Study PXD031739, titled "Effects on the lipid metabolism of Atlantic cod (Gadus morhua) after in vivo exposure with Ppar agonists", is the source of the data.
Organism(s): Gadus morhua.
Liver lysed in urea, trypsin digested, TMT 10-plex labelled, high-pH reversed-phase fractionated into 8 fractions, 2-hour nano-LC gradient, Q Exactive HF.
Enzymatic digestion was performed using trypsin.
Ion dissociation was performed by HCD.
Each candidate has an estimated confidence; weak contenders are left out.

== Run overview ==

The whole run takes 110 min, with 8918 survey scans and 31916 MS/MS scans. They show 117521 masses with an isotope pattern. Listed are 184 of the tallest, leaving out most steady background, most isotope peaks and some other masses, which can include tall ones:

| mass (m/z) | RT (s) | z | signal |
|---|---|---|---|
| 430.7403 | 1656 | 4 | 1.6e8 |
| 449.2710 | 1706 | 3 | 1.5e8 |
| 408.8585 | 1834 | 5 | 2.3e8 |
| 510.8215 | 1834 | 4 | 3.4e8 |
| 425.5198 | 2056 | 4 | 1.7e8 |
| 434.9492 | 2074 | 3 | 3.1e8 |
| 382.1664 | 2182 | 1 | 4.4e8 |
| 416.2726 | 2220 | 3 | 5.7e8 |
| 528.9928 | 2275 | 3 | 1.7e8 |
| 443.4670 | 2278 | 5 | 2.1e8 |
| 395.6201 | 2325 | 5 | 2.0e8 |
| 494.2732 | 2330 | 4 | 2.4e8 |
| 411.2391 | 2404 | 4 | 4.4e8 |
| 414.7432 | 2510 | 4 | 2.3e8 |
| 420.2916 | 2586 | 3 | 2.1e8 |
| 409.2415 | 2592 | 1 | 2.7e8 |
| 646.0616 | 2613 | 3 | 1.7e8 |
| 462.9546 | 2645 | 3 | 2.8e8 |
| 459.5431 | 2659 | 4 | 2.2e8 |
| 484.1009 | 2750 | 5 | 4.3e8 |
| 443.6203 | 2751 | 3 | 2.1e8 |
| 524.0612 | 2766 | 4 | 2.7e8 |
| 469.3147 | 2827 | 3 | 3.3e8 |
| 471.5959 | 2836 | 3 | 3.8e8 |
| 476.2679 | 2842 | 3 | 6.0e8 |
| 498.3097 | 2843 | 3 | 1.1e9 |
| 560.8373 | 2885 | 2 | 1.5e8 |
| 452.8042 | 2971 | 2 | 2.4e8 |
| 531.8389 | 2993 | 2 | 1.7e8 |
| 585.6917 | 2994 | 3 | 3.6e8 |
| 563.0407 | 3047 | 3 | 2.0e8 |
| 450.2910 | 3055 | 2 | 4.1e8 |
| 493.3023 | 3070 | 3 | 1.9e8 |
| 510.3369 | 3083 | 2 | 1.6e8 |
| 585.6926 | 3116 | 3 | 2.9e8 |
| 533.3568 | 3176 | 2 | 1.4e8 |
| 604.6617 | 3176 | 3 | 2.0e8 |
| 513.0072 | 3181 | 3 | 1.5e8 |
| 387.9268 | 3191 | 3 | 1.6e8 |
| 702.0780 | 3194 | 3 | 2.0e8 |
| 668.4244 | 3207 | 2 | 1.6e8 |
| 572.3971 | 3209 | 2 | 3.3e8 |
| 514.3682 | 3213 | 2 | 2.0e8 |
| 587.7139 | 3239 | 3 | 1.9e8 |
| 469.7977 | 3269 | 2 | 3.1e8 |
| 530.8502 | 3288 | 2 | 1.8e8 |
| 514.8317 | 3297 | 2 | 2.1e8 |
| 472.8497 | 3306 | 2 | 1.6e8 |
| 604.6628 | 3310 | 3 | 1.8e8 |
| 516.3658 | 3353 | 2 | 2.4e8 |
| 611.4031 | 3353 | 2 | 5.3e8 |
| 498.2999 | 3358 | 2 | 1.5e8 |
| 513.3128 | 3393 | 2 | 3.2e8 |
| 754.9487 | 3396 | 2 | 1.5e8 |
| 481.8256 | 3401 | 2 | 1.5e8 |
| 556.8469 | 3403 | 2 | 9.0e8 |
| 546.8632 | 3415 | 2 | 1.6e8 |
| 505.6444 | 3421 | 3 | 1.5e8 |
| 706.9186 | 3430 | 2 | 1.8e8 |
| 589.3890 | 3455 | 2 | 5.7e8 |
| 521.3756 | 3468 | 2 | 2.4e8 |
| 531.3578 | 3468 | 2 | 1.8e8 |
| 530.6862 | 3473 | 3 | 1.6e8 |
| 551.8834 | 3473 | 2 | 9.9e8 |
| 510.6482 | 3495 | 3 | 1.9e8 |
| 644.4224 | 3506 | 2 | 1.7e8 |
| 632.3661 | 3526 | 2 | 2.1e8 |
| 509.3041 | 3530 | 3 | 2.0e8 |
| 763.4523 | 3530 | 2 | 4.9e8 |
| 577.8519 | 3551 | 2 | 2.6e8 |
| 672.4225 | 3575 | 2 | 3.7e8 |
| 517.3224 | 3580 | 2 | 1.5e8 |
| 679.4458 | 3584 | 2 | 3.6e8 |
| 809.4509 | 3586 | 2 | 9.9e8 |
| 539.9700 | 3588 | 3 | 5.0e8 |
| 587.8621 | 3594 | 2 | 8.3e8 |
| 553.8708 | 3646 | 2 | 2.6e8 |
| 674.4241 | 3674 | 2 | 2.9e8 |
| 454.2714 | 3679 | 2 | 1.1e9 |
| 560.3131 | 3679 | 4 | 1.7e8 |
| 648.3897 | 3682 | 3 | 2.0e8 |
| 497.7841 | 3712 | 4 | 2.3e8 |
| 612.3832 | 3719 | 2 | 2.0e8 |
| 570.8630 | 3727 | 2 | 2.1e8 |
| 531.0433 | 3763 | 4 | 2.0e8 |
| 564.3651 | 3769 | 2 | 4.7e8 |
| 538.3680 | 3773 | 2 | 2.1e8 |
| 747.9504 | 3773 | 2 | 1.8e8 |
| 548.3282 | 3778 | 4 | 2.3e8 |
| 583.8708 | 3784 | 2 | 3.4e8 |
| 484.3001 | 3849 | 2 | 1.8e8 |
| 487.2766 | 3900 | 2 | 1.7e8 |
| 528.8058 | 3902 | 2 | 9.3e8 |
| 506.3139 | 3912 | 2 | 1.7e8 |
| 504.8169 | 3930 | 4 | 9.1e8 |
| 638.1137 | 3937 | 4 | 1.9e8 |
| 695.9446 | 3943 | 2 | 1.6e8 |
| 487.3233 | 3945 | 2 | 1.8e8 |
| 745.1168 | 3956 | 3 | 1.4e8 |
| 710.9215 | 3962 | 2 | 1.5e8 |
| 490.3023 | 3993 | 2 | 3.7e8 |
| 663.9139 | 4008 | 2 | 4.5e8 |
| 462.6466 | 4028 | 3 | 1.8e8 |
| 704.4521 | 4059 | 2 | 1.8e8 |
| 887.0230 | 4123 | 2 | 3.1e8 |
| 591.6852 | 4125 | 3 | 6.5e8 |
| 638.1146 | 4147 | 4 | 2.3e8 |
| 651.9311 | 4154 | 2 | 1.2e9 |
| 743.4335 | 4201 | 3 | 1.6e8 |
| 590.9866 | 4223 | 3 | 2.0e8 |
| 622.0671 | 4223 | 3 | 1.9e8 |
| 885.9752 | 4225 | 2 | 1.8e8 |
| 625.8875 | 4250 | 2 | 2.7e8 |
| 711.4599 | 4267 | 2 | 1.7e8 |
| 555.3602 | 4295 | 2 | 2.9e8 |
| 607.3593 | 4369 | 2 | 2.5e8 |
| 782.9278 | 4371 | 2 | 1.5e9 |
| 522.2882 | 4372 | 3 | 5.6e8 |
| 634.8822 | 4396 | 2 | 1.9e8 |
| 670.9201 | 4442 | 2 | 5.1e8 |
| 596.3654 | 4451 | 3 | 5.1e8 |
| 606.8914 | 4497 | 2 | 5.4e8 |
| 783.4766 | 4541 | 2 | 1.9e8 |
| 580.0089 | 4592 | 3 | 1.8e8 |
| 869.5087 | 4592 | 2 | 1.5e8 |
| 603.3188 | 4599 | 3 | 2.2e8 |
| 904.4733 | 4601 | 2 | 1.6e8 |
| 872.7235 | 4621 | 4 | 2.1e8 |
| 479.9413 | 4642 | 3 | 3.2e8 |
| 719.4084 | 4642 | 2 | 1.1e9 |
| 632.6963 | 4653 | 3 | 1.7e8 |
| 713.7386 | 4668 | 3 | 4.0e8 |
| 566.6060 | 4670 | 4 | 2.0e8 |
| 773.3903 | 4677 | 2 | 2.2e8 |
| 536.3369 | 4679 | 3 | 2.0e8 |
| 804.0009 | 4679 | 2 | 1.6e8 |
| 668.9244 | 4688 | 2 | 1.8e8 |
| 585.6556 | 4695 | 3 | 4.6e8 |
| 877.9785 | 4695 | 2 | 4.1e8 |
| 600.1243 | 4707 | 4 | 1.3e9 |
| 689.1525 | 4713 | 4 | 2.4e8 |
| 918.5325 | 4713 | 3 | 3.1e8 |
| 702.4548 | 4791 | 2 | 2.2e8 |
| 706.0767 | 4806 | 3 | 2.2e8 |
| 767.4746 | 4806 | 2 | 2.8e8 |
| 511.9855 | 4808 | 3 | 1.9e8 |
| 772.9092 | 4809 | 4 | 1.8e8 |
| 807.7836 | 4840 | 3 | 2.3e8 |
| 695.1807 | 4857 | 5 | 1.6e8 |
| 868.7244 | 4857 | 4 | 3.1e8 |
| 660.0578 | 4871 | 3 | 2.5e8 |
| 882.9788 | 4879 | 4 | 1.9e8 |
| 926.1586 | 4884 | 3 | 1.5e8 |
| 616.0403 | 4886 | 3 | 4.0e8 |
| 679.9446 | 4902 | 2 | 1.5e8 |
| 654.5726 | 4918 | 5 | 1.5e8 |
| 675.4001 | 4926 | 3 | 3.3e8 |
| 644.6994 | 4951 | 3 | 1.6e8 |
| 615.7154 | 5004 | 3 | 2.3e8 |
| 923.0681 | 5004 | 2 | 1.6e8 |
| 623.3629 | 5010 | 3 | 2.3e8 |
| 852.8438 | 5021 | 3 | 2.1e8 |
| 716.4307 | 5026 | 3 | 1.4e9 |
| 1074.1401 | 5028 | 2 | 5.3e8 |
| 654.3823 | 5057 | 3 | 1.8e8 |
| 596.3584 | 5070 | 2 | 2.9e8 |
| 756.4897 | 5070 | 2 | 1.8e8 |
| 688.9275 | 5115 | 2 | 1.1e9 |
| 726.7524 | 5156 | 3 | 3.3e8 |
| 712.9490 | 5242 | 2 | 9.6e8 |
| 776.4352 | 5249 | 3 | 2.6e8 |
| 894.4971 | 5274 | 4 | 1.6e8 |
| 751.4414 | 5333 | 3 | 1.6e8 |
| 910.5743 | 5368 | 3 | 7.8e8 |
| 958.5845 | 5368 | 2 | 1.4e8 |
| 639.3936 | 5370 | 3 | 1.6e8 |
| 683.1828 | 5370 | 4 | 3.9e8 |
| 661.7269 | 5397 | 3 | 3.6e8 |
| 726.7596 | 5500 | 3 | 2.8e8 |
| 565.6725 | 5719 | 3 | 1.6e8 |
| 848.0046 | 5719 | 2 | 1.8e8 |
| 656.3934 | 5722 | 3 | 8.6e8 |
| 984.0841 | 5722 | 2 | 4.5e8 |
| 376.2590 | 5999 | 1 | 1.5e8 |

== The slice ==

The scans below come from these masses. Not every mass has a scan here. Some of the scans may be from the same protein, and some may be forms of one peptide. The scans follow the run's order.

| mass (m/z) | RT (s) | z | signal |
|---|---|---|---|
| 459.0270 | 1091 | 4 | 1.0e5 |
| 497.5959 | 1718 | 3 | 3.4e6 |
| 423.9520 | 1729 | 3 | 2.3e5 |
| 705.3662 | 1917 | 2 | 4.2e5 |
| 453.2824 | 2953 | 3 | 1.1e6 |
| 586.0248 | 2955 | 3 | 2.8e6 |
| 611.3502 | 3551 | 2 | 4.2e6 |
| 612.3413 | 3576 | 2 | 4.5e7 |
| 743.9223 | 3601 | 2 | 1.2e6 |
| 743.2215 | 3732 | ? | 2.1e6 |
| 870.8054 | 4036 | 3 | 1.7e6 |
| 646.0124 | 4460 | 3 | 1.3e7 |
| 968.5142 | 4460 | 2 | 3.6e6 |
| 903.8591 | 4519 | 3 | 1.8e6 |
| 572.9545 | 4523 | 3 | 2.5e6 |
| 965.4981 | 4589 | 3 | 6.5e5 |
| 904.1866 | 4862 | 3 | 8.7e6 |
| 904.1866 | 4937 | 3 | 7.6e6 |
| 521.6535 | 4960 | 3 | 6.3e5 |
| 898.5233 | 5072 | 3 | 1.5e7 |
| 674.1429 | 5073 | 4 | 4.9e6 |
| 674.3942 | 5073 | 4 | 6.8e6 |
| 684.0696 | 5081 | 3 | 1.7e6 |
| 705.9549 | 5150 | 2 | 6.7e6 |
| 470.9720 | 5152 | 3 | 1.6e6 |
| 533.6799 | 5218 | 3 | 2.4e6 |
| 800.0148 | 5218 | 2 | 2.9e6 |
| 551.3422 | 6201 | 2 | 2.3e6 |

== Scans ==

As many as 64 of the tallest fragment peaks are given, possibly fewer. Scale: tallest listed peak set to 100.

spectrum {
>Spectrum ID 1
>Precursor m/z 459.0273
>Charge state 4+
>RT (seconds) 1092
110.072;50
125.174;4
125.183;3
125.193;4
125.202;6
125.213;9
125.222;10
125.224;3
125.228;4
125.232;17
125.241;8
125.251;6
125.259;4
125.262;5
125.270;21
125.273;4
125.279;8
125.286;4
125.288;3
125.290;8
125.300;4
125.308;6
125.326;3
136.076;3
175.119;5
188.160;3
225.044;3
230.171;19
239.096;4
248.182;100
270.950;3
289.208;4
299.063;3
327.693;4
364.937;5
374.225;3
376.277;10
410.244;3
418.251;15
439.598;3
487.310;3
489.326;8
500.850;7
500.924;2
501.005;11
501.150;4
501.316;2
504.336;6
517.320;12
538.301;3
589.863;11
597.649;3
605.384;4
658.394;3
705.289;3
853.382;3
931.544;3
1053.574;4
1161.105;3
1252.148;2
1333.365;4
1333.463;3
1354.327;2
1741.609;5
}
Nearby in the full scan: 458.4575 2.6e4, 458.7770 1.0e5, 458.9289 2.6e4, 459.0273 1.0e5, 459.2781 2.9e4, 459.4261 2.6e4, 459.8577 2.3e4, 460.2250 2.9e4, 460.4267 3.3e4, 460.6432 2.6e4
Peak labels: no assignments
Ranking: not identified

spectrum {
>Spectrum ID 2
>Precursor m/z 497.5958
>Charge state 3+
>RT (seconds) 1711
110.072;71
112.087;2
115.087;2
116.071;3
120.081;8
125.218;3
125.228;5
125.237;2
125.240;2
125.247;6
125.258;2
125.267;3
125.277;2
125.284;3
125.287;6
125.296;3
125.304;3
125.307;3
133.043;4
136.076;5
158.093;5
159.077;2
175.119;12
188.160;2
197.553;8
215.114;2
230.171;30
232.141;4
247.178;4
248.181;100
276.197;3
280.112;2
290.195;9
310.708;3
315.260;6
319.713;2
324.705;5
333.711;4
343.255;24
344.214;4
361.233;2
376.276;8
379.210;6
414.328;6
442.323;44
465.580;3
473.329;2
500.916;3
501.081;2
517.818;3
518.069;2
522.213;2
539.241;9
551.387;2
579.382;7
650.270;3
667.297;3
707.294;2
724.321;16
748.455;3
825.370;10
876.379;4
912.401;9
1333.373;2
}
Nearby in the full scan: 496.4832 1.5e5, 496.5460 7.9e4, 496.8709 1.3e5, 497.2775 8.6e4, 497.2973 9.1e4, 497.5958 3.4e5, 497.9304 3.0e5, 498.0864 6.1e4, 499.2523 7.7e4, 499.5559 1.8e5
Peak labels:
110.072  H immonium
112.087  R-NH3 immonium
120.081  F immonium
133.043  C(cam) immonium
158.093  y1-NH3
159.077  int. TG
175.119  y1
215.114  y2-NH3
230.171  intact tag
232.141  y2
290.195  b3^2+
315.260  a1
324.705  b4-H2O^2+
333.711  b4^2+
343.255  b1
379.210  y3
414.328  a2
442.323  b2
522.213  y4-NH3
539.241  y4
551.387  a3
579.382  b3
650.270  y5-NH3
667.297  y5
707.294  y6-NH3
724.321  y6
825.370  y7
912.401  y8
Ranking:
* [TMT6plex]-LVHSTGQC[Carbamidomethyl]FGR 99%
Protein: Deleted in malignant brain tumors 1 protein-like (A0A8C4ZAT6)

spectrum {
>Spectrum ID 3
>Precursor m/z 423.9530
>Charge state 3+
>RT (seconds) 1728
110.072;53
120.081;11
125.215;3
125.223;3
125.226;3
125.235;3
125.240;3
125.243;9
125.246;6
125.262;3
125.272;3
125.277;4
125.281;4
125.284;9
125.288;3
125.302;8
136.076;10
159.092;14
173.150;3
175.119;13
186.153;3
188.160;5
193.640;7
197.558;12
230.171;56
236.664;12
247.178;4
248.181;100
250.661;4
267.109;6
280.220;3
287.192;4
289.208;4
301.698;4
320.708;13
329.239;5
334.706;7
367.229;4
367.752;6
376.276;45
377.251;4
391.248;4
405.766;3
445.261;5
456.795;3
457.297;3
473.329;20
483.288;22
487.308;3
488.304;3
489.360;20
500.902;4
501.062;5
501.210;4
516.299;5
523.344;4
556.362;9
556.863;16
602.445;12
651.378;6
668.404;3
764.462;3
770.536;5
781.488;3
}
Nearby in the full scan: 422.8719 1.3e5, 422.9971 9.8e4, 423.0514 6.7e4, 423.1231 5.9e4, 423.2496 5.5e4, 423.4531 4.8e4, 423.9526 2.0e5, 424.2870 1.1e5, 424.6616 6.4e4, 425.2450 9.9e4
Peak labels:
193.640  b1^2+
230.171  intact tag
250.661  b2^2+
334.706  b4^2+
376.276  y1
391.248  b5^2+
483.288  b2-NH3
489.360  y2
602.445  y3
651.378  b4-NH3
668.404  b4
764.462  b5-NH3
770.536  y5
781.488  b5
Ranking:
* [TMT6plex]-RNPALLK[TMT6plex] 98%
Protein: Amine oxidase (A0A8C5BFU1)

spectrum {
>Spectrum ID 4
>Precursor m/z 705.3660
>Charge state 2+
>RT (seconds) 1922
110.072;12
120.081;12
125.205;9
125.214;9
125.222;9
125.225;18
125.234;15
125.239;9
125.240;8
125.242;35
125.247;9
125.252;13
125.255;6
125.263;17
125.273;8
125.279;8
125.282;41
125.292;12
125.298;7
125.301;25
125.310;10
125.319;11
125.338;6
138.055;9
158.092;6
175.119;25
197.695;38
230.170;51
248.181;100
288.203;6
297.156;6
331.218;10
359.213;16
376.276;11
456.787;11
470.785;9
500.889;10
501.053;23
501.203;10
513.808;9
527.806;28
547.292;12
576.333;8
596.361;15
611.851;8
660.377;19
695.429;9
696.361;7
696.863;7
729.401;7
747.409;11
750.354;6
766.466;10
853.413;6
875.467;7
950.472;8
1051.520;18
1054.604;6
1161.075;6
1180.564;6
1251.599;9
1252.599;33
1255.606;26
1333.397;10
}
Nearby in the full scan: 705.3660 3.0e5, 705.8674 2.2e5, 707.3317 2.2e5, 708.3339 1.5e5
Peak labels:
158.092  y1-NH3
175.119  y1
230.170  intact tag
288.203  y2
331.218  a1
359.213  b1
547.292  b3
660.377  b4
696.361  precursor-H2O^2+
696.863  precursor-H2O^2+ M+1
729.401  b5-H2O
747.409  b5
750.354  y6
875.467  b6
950.472  y8
1051.520  y9
Ranking:
* [TMT6plex]-ETSISQC[Carbamidomethyl]SLR 99%
Protein: Deleted in malignant brain tumors 1 protein-like (A0A8C4ZAT6)

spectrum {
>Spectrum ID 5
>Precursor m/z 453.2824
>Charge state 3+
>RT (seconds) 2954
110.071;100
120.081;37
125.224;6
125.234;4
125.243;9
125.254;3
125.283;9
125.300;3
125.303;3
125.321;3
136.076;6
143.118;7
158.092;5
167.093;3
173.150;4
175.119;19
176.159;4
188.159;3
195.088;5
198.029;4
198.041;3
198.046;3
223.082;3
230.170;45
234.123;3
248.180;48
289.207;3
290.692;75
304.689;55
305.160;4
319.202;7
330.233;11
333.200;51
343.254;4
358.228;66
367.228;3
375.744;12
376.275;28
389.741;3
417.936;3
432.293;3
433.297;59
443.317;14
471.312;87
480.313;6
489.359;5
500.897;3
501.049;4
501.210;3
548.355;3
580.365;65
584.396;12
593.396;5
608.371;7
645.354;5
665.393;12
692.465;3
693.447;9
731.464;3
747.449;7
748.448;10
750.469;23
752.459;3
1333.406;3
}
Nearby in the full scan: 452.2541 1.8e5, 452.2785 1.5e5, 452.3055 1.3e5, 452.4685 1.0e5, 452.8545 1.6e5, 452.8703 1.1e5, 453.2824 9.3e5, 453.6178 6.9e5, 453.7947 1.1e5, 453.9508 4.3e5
Peak labels:
110.071  H immonium
120.081  F immonium
167.093  int. HG-CO
195.088  int. HG
230.170  intact tag
304.689  b3^2+
330.233  a1
333.200  b4^2+
358.228  b1
367.228  y5-NH3^2+
376.275  y1
389.741  b5^2+
433.297  y2
443.317  a2
471.312  b2
580.365  y3
608.371  b3
665.393  b4
693.447  y4
750.469  y5
Ranking:
* [TMT6plex]-QLHGLFGK[TMT6plex] 95%
Protein: Cholesterol 24-hydroxylase (LOC115534636, A0A8C5BKT4)

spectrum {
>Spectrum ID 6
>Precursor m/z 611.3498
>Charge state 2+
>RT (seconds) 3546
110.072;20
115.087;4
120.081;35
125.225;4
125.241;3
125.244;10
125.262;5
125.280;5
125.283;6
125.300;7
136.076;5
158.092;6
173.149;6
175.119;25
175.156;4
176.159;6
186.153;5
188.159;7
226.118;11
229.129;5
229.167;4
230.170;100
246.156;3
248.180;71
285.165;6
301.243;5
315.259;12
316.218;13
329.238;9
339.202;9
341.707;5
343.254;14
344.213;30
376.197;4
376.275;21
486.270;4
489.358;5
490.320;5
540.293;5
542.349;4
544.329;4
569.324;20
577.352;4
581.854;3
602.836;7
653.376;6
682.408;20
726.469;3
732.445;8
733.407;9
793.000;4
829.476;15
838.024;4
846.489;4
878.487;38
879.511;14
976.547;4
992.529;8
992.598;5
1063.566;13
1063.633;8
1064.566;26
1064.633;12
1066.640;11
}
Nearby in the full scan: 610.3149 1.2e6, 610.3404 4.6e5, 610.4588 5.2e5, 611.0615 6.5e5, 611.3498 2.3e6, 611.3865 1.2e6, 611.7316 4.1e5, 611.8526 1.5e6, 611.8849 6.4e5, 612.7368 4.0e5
Peak labels:
120.081  F immonium
158.092  y1-NH3
175.119  y1
229.129  y2-NH3
230.170  intact tag
246.156  y2
316.218  a1
339.202  int. PQL
344.213  b1
376.197  y3-NH3
486.270  int. PQLF
540.293  y4
569.324  b3
602.836  precursor-NH3^2+
653.376  y5
682.408  b4
829.476  b5
878.487  y7
976.547  b6
Ranking:
* [TMT6plex]-NPQLFFAR 99%
Protein: Annexin (A0A8C5BRQ2)

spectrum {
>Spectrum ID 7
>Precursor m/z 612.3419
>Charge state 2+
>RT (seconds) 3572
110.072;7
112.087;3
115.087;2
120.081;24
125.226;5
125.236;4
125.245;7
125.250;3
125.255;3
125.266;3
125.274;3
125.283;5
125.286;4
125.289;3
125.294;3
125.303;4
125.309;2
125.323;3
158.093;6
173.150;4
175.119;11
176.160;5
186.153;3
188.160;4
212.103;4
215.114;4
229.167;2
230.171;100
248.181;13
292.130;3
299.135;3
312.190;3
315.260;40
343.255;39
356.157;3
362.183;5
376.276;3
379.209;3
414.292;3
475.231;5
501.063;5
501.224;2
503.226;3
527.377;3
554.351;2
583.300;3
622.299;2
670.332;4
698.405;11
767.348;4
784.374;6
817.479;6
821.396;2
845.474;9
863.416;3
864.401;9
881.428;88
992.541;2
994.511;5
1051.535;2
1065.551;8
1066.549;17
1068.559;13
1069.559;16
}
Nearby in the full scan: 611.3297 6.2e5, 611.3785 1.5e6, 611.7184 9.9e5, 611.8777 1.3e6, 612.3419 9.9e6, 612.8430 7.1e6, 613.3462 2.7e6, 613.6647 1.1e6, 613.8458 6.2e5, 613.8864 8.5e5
Peak labels:
112.087  R-NH3 immonium
120.081  F immonium
158.093  y1-NH3
175.119  y1
212.103  int. PN
215.114  y2-NH3
230.171  intact tag
292.130  int. SGF
299.135  int. PNS
315.260  a1
343.255  b1
356.157  int. PNSG
362.183  y3-NH3
379.209  y3
503.226  int. PNSGF
554.351  b3
583.300  y5
670.332  y6
698.405  b5
767.348  y7-NH3
784.374  y7
817.479  a6
845.474  b6
863.416  y8-H2O
864.401  y8-NH3
881.428  y8
992.541  b7
Ranking:
* [TMT6plex]-IPNSGFFGR 99%
Protein: Deleted in malignant brain tumors 1 protein-like (A0A8C4ZAT6)

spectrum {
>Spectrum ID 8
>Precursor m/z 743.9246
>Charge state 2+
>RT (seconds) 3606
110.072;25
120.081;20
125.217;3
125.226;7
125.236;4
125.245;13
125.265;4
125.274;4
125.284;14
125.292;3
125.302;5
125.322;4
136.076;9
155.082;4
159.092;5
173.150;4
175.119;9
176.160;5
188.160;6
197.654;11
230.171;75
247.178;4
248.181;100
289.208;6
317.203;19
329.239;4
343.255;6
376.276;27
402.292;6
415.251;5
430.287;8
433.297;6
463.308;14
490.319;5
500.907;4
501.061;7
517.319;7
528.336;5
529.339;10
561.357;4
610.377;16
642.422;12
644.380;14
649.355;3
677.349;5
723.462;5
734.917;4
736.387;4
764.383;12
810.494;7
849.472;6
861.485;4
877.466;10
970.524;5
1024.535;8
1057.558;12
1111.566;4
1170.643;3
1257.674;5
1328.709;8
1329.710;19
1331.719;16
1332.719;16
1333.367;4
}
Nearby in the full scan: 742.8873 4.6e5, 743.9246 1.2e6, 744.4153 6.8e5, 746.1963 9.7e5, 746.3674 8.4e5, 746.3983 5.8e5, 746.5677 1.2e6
Peak labels:
120.081  F immonium
230.171  intact tag
289.208  a1
317.203  b1
376.276  y1
402.292  a2
430.287  b2
463.308  y2
517.319  b3
610.377  y3
649.355  a4
677.349  b4
723.462  y4
734.917  precursor-H2O^2+
736.387  a5
764.383  b5
810.494  y5
849.472  a6
877.466  b6
970.524  y6
1024.535  b7
1057.558  y7
1111.566  b8
1170.643  y8
Ranking:
* [TMT6plex]-SISC[Carbamidomethyl]SIFSK[TMT6plex] 99%
Protein: Deleted in malignant brain tumors 1 protein-like (A0A8C4ZAT6)

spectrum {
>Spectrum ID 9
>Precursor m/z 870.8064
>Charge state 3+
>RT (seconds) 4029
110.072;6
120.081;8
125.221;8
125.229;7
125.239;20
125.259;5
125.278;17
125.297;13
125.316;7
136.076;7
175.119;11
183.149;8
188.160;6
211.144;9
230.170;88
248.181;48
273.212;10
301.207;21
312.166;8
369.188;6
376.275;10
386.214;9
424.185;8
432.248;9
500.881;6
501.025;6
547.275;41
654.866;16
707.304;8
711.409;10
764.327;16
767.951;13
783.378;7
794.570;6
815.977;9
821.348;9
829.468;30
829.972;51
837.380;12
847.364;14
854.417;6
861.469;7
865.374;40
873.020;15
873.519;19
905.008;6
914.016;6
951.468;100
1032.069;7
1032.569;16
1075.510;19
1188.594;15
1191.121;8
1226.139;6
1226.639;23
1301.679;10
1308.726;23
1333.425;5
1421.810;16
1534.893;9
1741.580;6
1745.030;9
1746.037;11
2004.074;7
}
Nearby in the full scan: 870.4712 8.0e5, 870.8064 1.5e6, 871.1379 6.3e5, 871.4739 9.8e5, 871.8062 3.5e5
Peak labels:
136.076  Y immonium
175.119  y1
183.149  int. PL-CO
211.144  int. PL
230.170  intact tag
273.212  a1
301.207  b1
312.166  y3-NH3
369.188  y4-NH3
386.214  y4
432.248  b2
547.275  b3
654.866  y10^2+
707.304  b4
711.409  y11^2+
764.327  b5
767.951  y12^2+
783.378  y7
794.570  int. PLLIK[TMT6plex]
815.977  y13-NH3^2+
829.972  b11^2+
837.380  a6
847.364  b6-H2O
854.417  y8
865.374  b6
873.020  y14^2+
873.519  y14^2+ M+1
905.008  b13-H2O^2+
914.016  b13^2+
951.468  y9
1032.069  y17^2+
1032.569  y17^2+ M+1
1075.510  b8
1188.594  b9
1301.679  b10
1308.726  y10
1421.810  y11
1534.893  y12
1745.030  y14
1746.037  y14 M+1
Ranking:
* [TMT6plex]-AMDC[Carbamidomethyl]GTPLLIK[TMT6plex]PAAYYGPGR as its M+1 isotope 99%
Protein: Deleted in malignant brain tumors 1 protein-like (A0A8C4ZAT6)

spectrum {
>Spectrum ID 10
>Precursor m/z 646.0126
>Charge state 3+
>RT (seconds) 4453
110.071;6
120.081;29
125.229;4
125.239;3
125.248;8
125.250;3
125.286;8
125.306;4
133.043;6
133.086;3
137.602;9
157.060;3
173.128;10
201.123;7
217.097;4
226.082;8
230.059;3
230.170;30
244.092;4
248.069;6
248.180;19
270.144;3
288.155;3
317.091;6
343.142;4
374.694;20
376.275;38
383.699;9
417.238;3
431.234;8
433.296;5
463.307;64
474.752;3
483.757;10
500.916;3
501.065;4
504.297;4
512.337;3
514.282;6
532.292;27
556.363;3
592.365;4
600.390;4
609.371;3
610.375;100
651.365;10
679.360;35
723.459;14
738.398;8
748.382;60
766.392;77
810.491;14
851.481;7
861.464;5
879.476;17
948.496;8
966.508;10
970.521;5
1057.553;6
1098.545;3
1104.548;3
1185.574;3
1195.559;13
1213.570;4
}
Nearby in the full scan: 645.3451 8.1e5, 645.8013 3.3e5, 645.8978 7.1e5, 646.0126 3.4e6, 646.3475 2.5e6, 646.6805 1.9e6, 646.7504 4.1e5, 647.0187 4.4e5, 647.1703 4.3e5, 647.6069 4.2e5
Compared with scan 8, this peptide measures about 449.18 Da heavier. The peaks in common include that scan's y1, y2, y3, y4, y5, y6 and y7. Shifted by that mass: scan 8's b1 to 766.392 (b6 here), b2 to 879.476 (b7 here), b3 to 966.508 (b8 here), b5 to 1213.570 (b10 here).
Peak labels:
120.081  F immonium
133.043  C(cam) immonium
173.128  int. SI-CO
201.123  int. SI
230.059  int. SC[Carbamidomethyl]-H2O
230.170  intact tag
248.069  int. SC[Carbamidomethyl]
270.144  int. SIS-H2O
288.155  int. SIS
376.275  y1
463.307  y2
504.297  a4
514.282  b4-H2O
532.292  b4
592.365  y3-H2O
610.375  y3
651.365  a5
679.360  b5
723.459  y4
738.398  a6
748.382  b6-H2O
766.392  b6
810.491  y5
851.481  a7
861.464  b7-H2O
879.476  b7
948.496  b8-H2O
966.508  b8
970.521  y6
1057.553  y7
1185.574  a10
1195.559  b10-H2O
1213.570  b10
Ranking:
* [TMT6plex]-GGSTFSISC[Carbamidomethyl]SIFSK[TMT6plex] 99%
Protein: Deleted in malignant brain tumors 1 protein-like (A0A8C4ZAT6)

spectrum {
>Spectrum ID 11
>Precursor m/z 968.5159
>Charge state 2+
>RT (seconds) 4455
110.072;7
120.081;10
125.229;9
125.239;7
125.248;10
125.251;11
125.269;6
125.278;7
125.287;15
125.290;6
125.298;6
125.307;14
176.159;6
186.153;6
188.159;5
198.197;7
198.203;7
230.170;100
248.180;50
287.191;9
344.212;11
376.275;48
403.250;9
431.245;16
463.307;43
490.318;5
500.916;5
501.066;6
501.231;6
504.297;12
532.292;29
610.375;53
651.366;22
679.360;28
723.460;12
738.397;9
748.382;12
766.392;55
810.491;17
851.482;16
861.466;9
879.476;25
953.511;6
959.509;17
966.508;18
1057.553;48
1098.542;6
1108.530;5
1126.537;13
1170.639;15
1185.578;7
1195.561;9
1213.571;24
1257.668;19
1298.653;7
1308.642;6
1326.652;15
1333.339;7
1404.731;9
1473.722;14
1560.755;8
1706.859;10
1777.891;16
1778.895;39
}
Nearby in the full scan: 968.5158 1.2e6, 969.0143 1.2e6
The same neutral mass as scan 10, at another charge and at about the same time. The peaks in common include that scan's b8, b10, y1, y2, y3, y4, y5 and y7.
Peak labels:
120.081  F immonium
230.170  intact tag
287.191  b1
344.212  b2
376.275  y1
403.250  a3
431.245  b3
463.307  y2
504.297  a4
532.292  b4
610.375  y3
651.366  a5
679.360  b5
723.460  y4
738.397  a6
748.382  b6-H2O
766.392  b6
810.491  y5
851.482  a7
861.466  b7-H2O
879.476  b7
959.509  precursor-H2O^2+
966.508  b8
1057.553  y7
1098.542  a9
1108.530  b9-H2O
1126.537  b9
1170.639  y8
1185.578  a10
1195.561  b10-H2O
1213.571  b10
1257.668  y9
1298.653  a11
1308.642  b11-H2O
1326.652  b11
1404.731  y10
1473.722  b12
1560.755  b13
Ranking:
* [TMT6plex]-GGSTFSISC[Carbamidomethyl]SIFSK[TMT6plex] 99%
Protein: Deleted in malignant brain tumors 1 protein-like (A0A8C4ZAT6)

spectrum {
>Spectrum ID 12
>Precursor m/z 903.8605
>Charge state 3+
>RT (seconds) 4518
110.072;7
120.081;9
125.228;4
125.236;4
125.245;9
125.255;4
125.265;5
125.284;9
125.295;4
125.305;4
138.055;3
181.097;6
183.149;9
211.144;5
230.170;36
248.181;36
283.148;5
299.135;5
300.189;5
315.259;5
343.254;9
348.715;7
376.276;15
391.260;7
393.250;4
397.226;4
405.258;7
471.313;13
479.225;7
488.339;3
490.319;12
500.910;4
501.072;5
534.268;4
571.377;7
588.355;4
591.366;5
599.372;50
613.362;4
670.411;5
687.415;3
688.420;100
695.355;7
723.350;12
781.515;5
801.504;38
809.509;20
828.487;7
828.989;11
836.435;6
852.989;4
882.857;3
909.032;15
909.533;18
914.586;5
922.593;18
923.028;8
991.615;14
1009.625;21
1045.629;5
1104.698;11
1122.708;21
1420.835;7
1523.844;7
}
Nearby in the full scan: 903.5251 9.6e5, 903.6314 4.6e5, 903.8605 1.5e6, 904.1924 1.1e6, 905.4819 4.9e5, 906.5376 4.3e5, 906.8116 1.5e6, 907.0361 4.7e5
Peak labels:
183.149  int. PI-CO
211.144  int. PI
230.170  intact tag
299.135  int. PSGG
315.259  a1
343.254  b1
376.276  y1
471.313  b2
490.319  y2
571.377  a3
591.366  y3
599.372  b3
670.411  y4-H2O
688.420  y4
781.515  a5
801.504  y5
809.509  b5
914.586  y6
922.593  b6
991.615  b7-H2O
1009.625  b7
1045.629  y7
1104.698  b8-H2O
1122.708  b8
1420.835  b12
1523.844  y13-CH4SO
Ranking:
* [TMT6plex]-LQQPIISLPSGGPM[Oxidation]MLIPTNK[TMT6plex] 85%
* another sequence or form 15%
Protein: Deleted in malignant brain tumors 1 protein-like (A0A8C4ZAT6)

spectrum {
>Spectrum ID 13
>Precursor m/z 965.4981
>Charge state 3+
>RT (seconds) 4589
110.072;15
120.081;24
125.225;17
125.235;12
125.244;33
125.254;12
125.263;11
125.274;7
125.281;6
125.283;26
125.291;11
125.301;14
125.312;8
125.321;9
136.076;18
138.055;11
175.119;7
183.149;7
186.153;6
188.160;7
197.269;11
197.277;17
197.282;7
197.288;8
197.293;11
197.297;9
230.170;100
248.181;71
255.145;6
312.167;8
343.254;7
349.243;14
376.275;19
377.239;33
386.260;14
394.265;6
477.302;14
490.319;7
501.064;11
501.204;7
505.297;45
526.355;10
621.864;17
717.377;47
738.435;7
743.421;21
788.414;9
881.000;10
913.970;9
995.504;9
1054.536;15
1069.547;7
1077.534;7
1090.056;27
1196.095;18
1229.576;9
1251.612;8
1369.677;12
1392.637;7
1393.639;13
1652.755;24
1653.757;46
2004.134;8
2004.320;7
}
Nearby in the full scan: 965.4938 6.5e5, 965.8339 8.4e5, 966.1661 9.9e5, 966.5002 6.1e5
Peak labels:
120.081  F immonium
136.076  Y immonium
175.119  y1
230.170  intact tag
255.145  y2-NH3
312.167  y3-NH3
349.243  a1
377.239  b1
477.302  a2
505.297  b2
526.355  int. APK[TMT6plex]
621.864  b7^2+
717.377  b4
738.435  int. PDAPK[TMT6plex]
743.421  y7
788.414  b5
1069.547  y9
1229.576  y10
1392.637  y11
1652.755  y13
1653.757  y13 M+1
Ranking:
* [TMT6plex]-FQPDAPK[TMT6plex]PYYC[Carbamidomethyl]YYPFGLGPR 99%
Protein: Cholesterol 24-hydroxylase (LOC115534636, A0A8C5BKT4)

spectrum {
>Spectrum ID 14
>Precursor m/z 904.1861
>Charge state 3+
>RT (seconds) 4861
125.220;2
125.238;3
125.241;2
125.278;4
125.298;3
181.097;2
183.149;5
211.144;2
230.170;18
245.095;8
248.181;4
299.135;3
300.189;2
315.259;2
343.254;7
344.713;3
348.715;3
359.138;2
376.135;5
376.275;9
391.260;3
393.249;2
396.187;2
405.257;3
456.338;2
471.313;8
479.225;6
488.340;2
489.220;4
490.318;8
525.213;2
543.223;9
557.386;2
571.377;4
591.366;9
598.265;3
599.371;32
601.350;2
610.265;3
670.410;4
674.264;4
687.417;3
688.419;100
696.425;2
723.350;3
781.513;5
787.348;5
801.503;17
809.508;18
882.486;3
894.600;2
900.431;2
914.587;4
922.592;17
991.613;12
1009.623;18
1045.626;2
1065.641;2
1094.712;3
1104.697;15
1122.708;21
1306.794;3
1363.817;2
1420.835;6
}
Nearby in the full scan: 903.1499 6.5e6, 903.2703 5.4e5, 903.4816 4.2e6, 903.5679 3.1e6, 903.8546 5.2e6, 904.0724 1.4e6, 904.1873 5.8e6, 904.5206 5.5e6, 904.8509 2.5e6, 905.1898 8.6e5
Peak labels:
183.149  int. PI-CO
211.144  int. PI
230.170  intact tag
245.095  int. PM[Oxidation]
299.135  int. PSGG
315.259  a1
343.254  b1
344.713  y4^2+
359.138  int. GGPM[Oxidation]
376.135  int. PM[Oxidation]M
376.275  y1
396.187  int. PSGGP
471.313  b2
489.220  int. PM[Oxidation]ML
490.318  y2
543.223  int. PSGGPM[Oxidation]
571.377  a3
591.366  y3
599.371  b3
670.410  y4-H2O
688.419  y4
696.425  b4
781.513  a5
801.503  y5
809.508  b5
894.600  a6
914.587  y6
922.592  b6
991.613  b7-H2O
1009.623  b7
1045.626  y7
1094.712  a8
1104.697  b8-H2O
1122.708  b8
1306.794  b10
1363.817  b11
1420.835  b12
Ranking:
* [TMT6plex]-LQQPIISLPSGGPM[Oxidation]MLIPTNK[TMT6plex] as its M+1 isotope 90%
Protein: Deleted in malignant brain tumors 1 protein-like (A0A8C4ZAT6)

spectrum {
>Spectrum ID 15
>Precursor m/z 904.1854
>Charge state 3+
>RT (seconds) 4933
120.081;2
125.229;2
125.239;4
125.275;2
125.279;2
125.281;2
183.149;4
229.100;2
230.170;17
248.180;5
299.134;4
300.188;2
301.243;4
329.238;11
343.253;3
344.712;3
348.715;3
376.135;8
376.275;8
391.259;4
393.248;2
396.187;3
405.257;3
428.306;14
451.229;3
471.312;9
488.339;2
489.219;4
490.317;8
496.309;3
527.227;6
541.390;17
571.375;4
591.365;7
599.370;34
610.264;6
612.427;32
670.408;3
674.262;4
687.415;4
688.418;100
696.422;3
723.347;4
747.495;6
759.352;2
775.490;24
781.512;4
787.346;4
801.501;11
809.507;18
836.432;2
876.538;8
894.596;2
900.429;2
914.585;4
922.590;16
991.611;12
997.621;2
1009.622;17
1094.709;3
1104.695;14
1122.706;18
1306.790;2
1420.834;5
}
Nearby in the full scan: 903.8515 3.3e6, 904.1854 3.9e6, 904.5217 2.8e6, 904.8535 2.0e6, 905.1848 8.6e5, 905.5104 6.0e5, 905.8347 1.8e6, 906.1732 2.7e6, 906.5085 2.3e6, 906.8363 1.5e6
Peak labels:
229.100  int. PM
230.170  intact tag
299.134  int. PSGG
343.253  b1
344.712  y4^2+
376.135  int. PMM[Oxidation]
376.275  y1
396.187  int. PSGGP
471.312  b2
489.219  int. PMM[Oxidation]L
490.317  y2
527.227  int. PSGGPM
571.375  a3
591.365  y3
599.370  b3
670.408  y4-H2O
688.418  y4
696.422  b4
781.512  a5
801.501  y5
809.507  b5
894.596  a6
914.585  y6
922.590  b6
991.611  b7-H2O
997.621  y7-CH4SO
1009.622  b7
1094.709  a8
1104.695  b8-H2O
1122.706  b8
1306.790  b10
1420.834  b12
Ranking:
* [TMT6plex]-LQQPIISLPSGGPMM[Oxidation]LIPTNK[TMT6plex] as its M+1 isotope 55%
* [TMT6plex]-LQQPIISLPSGGPM[Oxidation]MLIPTNK[TMT6plex] as its M+1 isotope 45%
Protein: Deleted in malignant brain tumors 1 protein-like (A0A8C4ZAT6)

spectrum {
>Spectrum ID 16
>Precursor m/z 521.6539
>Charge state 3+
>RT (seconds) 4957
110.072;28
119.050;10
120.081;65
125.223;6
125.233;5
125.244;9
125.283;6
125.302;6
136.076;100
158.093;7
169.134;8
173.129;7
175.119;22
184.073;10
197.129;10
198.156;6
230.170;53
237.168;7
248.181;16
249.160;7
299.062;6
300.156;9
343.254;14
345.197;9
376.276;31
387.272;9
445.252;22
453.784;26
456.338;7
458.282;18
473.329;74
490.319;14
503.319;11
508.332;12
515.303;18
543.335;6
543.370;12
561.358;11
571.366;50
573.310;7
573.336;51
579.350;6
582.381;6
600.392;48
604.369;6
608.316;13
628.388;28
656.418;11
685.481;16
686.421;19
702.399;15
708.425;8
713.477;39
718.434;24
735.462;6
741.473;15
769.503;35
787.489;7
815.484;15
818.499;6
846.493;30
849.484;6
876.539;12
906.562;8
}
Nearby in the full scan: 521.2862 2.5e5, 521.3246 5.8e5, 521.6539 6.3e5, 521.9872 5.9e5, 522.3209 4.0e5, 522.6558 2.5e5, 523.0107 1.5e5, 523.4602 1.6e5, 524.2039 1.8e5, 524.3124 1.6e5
Peak labels:
120.081  F immonium
230.170  intact tag
237.168  y2^2+
345.197  b1
376.276  y1
458.282  b2
473.329  y2
543.370  a3
571.366  b3
604.369  y3
718.434  b4
818.499  a5
846.493  b5
Ranking:
* [TMT6plex]-DILFQLMPK[TMT6plex] 90%
Protein: Cholesterol 24-hydroxylase (LOC115534636, A0A8C5BKT4)
Likely co-fragmented peptide: [TMT6plex]-LISGLYLGELVR, 3+, precursor 521.32. Ions: y1 175.119, y3 387.272, b2 456.338, y5 573.336, b4 600.392, y6 686.421, b5 713.477, y7 849.484, b6 876.539

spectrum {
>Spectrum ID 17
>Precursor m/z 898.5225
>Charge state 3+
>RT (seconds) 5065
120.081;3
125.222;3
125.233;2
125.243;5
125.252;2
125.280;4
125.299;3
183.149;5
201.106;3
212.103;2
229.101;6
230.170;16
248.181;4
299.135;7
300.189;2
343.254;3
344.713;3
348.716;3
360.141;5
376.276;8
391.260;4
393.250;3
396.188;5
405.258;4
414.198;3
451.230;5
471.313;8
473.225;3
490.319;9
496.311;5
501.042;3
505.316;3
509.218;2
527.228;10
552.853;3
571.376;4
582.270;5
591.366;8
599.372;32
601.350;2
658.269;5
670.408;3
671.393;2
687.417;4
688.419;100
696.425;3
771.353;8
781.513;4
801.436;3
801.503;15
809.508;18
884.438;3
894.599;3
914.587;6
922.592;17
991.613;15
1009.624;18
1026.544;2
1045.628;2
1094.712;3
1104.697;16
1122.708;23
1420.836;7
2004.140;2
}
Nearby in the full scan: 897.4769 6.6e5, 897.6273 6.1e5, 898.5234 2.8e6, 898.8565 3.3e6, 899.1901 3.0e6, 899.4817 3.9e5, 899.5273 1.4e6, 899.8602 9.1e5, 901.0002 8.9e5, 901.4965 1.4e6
Against scan 12, this peptide measures about 16.01 Da lighter. Recurring here: that scan's b12, y1, y2, y3, y4, y5, y6 and y7.
Peak labels:
201.106  int. PM-CO
212.103  int. GGP
229.101  int. PM
230.170  intact tag
299.135  int. PSGG
343.254  b1
344.713  y4^2+
360.141  int. PMM
376.276  y1
396.188  int. PSGGP
471.313  b2
473.225  int. PMML
490.319  y2
527.228  int. PSGGPM
571.376  a3
591.366  y3
599.372  b3
670.408  y4-H2O
671.393  y4-NH3
688.419  y4
696.425  b4
781.513  a5
801.503  y5
809.508  b5
894.599  a6
914.587  y6
922.592  b6
991.613  b7-H2O
1009.624  b7
1045.628  y7
1094.712  a8
1104.697  b8-H2O
1122.708  b8
1420.836  b12
Ranking:
* [TMT6plex]-LQQPIISLPSGGPMMLIPTNK[TMT6plex] 99%
Protein: Deleted in malignant brain tumors 1 protein-like (A0A8C4ZAT6)

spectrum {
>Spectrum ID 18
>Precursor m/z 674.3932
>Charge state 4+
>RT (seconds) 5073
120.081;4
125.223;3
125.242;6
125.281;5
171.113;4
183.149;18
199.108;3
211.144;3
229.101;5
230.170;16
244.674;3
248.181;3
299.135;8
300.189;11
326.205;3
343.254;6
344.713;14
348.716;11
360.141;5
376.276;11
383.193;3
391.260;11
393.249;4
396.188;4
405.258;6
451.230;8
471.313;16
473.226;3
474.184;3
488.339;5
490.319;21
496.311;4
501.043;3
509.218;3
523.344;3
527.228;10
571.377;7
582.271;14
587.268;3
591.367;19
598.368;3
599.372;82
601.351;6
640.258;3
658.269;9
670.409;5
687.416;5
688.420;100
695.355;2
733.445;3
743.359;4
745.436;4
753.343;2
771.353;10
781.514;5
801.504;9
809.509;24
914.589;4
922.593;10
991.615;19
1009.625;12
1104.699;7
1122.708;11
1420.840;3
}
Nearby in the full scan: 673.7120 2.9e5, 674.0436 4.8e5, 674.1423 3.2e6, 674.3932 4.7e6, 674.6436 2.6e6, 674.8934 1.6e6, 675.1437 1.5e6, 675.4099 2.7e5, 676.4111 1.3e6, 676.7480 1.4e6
Peak labels:
171.113  int. PT-CO
183.149  int. PI-CO
199.108  int. PT
211.144  int. PI
229.101  int. PM
230.170  intact tag
299.135  int. PSGG
343.254  b1
344.713  y4^2+
360.141  int. PMM
376.276  y1
396.188  int. PSGGP
471.313  b2
473.226  int. PMML
490.319  y2
527.228  int. PSGGPM
571.377  a3
591.367  y3
599.372  b3
670.409  y4-H2O
688.420  y4
781.514  a5
801.504  y5
809.509  b5
914.589  y6
922.593  b6
991.615  b7-H2O
1009.625  b7
1104.699  b8-H2O
1122.708  b8
1420.840  b12
Ranking:
* [TMT6plex]-LQQPIISLPSGGPMMLIPTNK[TMT6plex] as its M+1 isotope 99%
Protein: Deleted in malignant brain tumors 1 protein-like (A0A8C4ZAT6)

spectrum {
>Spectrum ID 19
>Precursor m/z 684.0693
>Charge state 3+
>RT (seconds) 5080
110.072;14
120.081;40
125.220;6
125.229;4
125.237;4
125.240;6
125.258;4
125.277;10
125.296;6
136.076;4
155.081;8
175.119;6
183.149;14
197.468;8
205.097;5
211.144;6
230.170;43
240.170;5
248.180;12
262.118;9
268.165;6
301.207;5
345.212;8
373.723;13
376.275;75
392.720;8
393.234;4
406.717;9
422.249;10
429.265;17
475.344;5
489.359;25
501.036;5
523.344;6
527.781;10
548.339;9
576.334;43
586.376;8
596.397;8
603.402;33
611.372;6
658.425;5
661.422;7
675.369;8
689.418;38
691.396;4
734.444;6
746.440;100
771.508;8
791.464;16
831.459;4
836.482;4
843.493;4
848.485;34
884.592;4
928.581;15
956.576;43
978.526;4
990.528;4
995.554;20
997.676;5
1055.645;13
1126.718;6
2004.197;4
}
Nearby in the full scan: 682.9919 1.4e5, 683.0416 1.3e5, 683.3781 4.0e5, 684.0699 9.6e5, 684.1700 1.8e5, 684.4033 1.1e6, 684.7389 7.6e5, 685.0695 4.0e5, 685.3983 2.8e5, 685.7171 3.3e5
Peak labels:
120.081  F immonium
155.081  int. GP
183.149  int. PL-CO
205.097  int. FG
211.144  int. PL
230.170  intact tag
262.118  int. FGG
268.165  int. IGP
301.207  b1
376.275  y1
429.265  b2
489.359  y2
548.339  a3
576.334  b3
586.376  y3-NH3
603.402  y3
661.422  a4
689.418  b4
734.444  y4
746.440  b5
791.464  y5
831.459  y6-NH3
843.493  b6
848.485  y6
928.581  a7
956.576  b7
978.526  y7-NH3
995.554  y7
1055.645  b8
Ranking:
* [TMT6plex]-AQFIGPLVFGGMNLK[TMT6plex] 99%
Protein: Phosducin-like protein 3 (PDCL3, A0A8C4YU56)

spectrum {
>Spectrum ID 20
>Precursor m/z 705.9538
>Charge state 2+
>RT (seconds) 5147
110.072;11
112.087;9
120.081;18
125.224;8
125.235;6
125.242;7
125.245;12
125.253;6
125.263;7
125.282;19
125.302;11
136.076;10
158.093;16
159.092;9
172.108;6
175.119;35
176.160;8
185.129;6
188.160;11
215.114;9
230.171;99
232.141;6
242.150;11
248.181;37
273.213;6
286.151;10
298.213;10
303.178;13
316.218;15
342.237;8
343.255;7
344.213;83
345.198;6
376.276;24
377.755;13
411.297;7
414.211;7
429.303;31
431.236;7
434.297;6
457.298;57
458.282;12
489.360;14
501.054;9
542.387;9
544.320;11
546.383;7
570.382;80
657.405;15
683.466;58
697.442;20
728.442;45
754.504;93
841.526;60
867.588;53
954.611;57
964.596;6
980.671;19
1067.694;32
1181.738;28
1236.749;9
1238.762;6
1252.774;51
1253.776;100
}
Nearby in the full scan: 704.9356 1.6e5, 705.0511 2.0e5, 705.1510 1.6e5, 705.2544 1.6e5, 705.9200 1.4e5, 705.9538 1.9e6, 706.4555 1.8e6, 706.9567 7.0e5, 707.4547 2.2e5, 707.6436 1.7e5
Peak labels:
112.087  R-NH3 immonium
158.093  y1-NH3
175.119  y1
185.129  int. IA
215.114  y2-NH3
230.171  intact tag
232.141  y2
242.150  int. LQ
286.151  y3-NH3
298.213  int. LIA
303.178  y3
316.218  a1
344.213  b1
411.297  int. LLIA
414.211  y4-NH3
429.303  a2
431.236  y4
457.298  b2
542.387  a3
544.320  y5
570.382  b3
657.405  y6
683.466  b4
697.442  precursor-NH3^2+
728.442  y7
754.504  b5
841.526  y8
867.588  b6
954.611  y9
980.671  b7
1067.694  y10
Ranking:
* [TMT6plex]-NLLIALLQAGR 99%
Protein: Annexin (A0A8C5BRQ2)

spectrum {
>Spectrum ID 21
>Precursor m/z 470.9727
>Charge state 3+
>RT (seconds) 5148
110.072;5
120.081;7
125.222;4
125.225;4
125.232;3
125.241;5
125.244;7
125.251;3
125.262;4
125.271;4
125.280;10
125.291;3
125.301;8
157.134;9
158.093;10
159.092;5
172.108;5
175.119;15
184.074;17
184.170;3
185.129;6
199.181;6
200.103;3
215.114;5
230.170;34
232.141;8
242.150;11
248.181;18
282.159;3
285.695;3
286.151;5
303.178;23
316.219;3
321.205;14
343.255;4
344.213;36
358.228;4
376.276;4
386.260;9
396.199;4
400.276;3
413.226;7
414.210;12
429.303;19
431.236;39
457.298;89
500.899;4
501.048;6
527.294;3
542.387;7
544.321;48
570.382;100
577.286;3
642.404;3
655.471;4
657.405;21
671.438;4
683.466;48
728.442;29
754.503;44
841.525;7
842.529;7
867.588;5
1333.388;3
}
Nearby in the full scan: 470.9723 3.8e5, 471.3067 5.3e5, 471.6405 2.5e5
Same neutral mass as scan 20, in a different charge state and at about the same time. Recurring here: that scan's y1, y2, y3, y4, y5, y6, y7 and y8.
Peak labels:
157.134  int. IA-CO
158.093  y1-NH3
172.108  int. QA-CO
175.119  y1
185.129  int. IA
200.103  int. QA
215.114  y2-NH3
230.170  intact tag
232.141  y2
242.150  int. LQ
286.151  y3-NH3
303.178  y3
316.219  a1
344.213  b1
413.226  y4-H2O
414.210  y4-NH3
429.303  a2
431.236  y4
457.298  b2
527.294  y5-NH3
542.387  a3
544.321  y5
570.382  b3
655.471  a4
657.405  y6
683.466  b4
728.442  y7
754.503  b5
841.525  y8
842.529  y8 M+1
867.588  b6
Ranking:
* [TMT6plex]-NLLIALLQAGR 99%
Protein: Annexin (A0A8C5BRQ2)

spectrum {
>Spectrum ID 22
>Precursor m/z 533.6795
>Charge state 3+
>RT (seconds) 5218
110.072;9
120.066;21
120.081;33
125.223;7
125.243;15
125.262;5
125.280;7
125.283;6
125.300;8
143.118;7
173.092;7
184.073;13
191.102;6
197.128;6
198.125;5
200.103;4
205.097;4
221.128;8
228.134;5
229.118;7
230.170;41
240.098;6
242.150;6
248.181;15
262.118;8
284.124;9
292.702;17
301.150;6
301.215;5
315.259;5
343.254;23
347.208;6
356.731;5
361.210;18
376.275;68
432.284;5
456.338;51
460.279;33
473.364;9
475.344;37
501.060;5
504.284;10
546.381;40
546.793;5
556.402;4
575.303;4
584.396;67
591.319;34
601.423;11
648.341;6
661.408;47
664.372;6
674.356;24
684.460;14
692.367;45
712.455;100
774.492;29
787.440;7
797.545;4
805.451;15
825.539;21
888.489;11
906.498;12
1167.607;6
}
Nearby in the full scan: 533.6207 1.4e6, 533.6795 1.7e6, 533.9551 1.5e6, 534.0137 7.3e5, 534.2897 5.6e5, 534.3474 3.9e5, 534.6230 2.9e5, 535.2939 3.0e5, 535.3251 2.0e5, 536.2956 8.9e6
Peak labels:
229.118  int. LD
230.170  intact tag
242.150  int. IQ
315.259  a1
343.254  b1
376.275  y1
456.338  b2
475.344  y2
546.381  y3
556.402  a3
584.396  b3
661.408  y4
684.460  a4
712.455  b4
774.492  y5
797.545  a5
825.539  b5
Ranking:
* [TMT6plex]-LIQQILDAVK[TMT6plex] 99%
Protein: MAPK activated protein kinase 3 (mapkapk3, A0A8C5FJJ2)

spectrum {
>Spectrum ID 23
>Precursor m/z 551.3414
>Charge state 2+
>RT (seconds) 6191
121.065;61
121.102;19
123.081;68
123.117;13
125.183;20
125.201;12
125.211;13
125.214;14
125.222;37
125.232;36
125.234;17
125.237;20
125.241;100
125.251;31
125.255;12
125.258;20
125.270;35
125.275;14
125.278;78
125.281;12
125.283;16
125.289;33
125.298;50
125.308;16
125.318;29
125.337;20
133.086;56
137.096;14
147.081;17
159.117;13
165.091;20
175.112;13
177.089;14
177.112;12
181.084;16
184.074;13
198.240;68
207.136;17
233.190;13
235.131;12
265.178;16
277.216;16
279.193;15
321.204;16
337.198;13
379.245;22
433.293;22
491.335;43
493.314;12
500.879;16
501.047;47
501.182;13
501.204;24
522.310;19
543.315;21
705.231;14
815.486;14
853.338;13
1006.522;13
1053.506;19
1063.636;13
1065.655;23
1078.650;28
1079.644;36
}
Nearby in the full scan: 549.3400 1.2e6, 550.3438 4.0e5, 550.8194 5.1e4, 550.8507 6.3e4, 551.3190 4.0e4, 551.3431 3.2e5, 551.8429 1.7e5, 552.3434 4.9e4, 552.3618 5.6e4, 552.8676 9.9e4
Peak labels: no assignments
Ranking: none found

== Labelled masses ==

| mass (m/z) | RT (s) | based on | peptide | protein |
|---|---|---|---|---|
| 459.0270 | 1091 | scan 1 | unlabelled | - |
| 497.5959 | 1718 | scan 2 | [TMT6plex]-LVHSTGQC[Carbamidomethyl]FGR | Deleted in malignant brain tumors 1 protein-like (A0A8C4ZAT6) |
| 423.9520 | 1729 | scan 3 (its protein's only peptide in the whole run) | [TMT6plex]-RNPALLK[TMT6plex] | Amine oxidase (A0A8C5BFU1) (rests on one peptide) |
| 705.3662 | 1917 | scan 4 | [TMT6plex]-ETSISQC[Carbamidomethyl]SLR | Deleted in malignant brain tumors 1 protein-like (A0A8C4ZAT6) |
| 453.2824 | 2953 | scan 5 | [TMT6plex]-QLHGLFGK[TMT6plex] | Cholesterol 24-hydroxylase (A0A8C5BKT4) |
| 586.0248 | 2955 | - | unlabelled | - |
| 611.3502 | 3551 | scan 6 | [TMT6plex]-NPQLFFAR | Annexin (A0A8C5BRQ2) |
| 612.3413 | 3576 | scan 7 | [TMT6plex]-IPNSGFFGR | Deleted in malignant brain tumors 1 protein-like (A0A8C4ZAT6) |
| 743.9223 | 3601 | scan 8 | [TMT6plex]-SISC[Carbamidomethyl]SIFSK[TMT6plex] | Deleted in malignant brain tumors 1 protein-like (A0A8C4ZAT6) |
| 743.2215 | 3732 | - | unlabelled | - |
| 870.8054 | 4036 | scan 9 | [TMT6plex]-AMDC[Carbamidomethyl]GTPLLIK[TMT6plex]PAAYYGPGR as its M+1 isotope | Deleted in malignant brain tumors 1 protein-like (A0A8C4ZAT6) |
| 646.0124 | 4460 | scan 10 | [TMT6plex]-GGSTFSISC[Carbamidomethyl]SIFSK[TMT6plex] | Deleted in malignant brain tumors 1 protein-like (A0A8C4ZAT6) |
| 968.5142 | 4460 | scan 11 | [TMT6plex]-GGSTFSISC[Carbamidomethyl]SIFSK[TMT6plex] | Deleted in malignant brain tumors 1 protein-like (A0A8C4ZAT6) |
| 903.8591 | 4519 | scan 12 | [TMT6plex]-LQQPIISLPSGGPM[Oxidation]MLIPTNK[TMT6plex] | Deleted in malignant brain tumors 1 protein-like (A0A8C4ZAT6) |
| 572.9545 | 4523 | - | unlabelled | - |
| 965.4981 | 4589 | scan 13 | [TMT6plex]-FQPDAPK[TMT6plex]PYYC[Carbamidomethyl]YYPFGLGPR | Cholesterol 24-hydroxylase (A0A8C5BKT4) |
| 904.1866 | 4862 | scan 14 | [TMT6plex]-LQQPIISLPSGGPM[Oxidation]MLIPTNK[TMT6plex] as its M+1 isotope | Deleted in malignant brain tumors 1 protein-like (A0A8C4ZAT6) |
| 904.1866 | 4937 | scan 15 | [TMT6plex]-LQQPIISLPSGGPMM[Oxidation]LIPTNK[TMT6plex] as its M+1 isotope (site uncertain) | Deleted in malignant brain tumors 1 protein-like (A0A8C4ZAT6) |
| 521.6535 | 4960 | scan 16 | [TMT6plex]-DILFQLMPK[TMT6plex] | Cholesterol 24-hydroxylase (A0A8C5BKT4) |
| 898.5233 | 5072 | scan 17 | [TMT6plex]-LQQPIISLPSGGPMMLIPTNK[TMT6plex] | Deleted in malignant brain tumors 1 protein-like (A0A8C4ZAT6) |
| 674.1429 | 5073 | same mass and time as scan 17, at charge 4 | [TMT6plex]-LQQPIISLPSGGPMMLIPTNK[TMT6plex] | Deleted in malignant brain tumors 1 protein-like (A0A8C4ZAT6) |
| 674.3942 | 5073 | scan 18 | [TMT6plex]-LQQPIISLPSGGPMMLIPTNK[TMT6plex] as its M+1 isotope | Deleted in malignant brain tumors 1 protein-like (A0A8C4ZAT6) |
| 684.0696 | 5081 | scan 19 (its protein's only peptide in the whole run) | [TMT6plex]-AQFIGPLVFGGMNLK[TMT6plex] | PDCL3 (rests on one peptide) |
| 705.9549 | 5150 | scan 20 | [TMT6plex]-NLLIALLQAGR | Annexin (A0A8C5BRQ2) |
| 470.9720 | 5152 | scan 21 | [TMT6plex]-NLLIALLQAGR | Annexin (A0A8C5BRQ2) |
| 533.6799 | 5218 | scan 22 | [TMT6plex]-LIQQILDAVK[TMT6plex] | mapkapk3 |
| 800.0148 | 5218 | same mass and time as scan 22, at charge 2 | [TMT6plex]-LIQQILDAVK[TMT6plex] | mapkapk3 |
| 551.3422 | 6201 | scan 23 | unlabelled | - |

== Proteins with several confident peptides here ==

- Scans 2, 4, 7, 8, 9, 10, 11, 12, 14, 15, 17 and 18: 7 peptides of Deleted in malignant brain tumors 1 protein-like (A0A8C4ZAT6). These scans cover residues 274-293, 409-418, 488-496, 546-556, 845-865 and 870-883 of its 991 residues.
- Scans 5, 13 and 16: 3 peptides of Cholesterol 24-hydroxylase (LOC115534636, A0A8C5BKT4). These scans cover residues 120-127, 255-263 and 449-468 of its 528 residues.
- Scans 6, 20 and 21: 2 peptides of Annexin (A0A8C5BRQ2). These scans cover residues 153-163 and 248-255 of its 319 residues.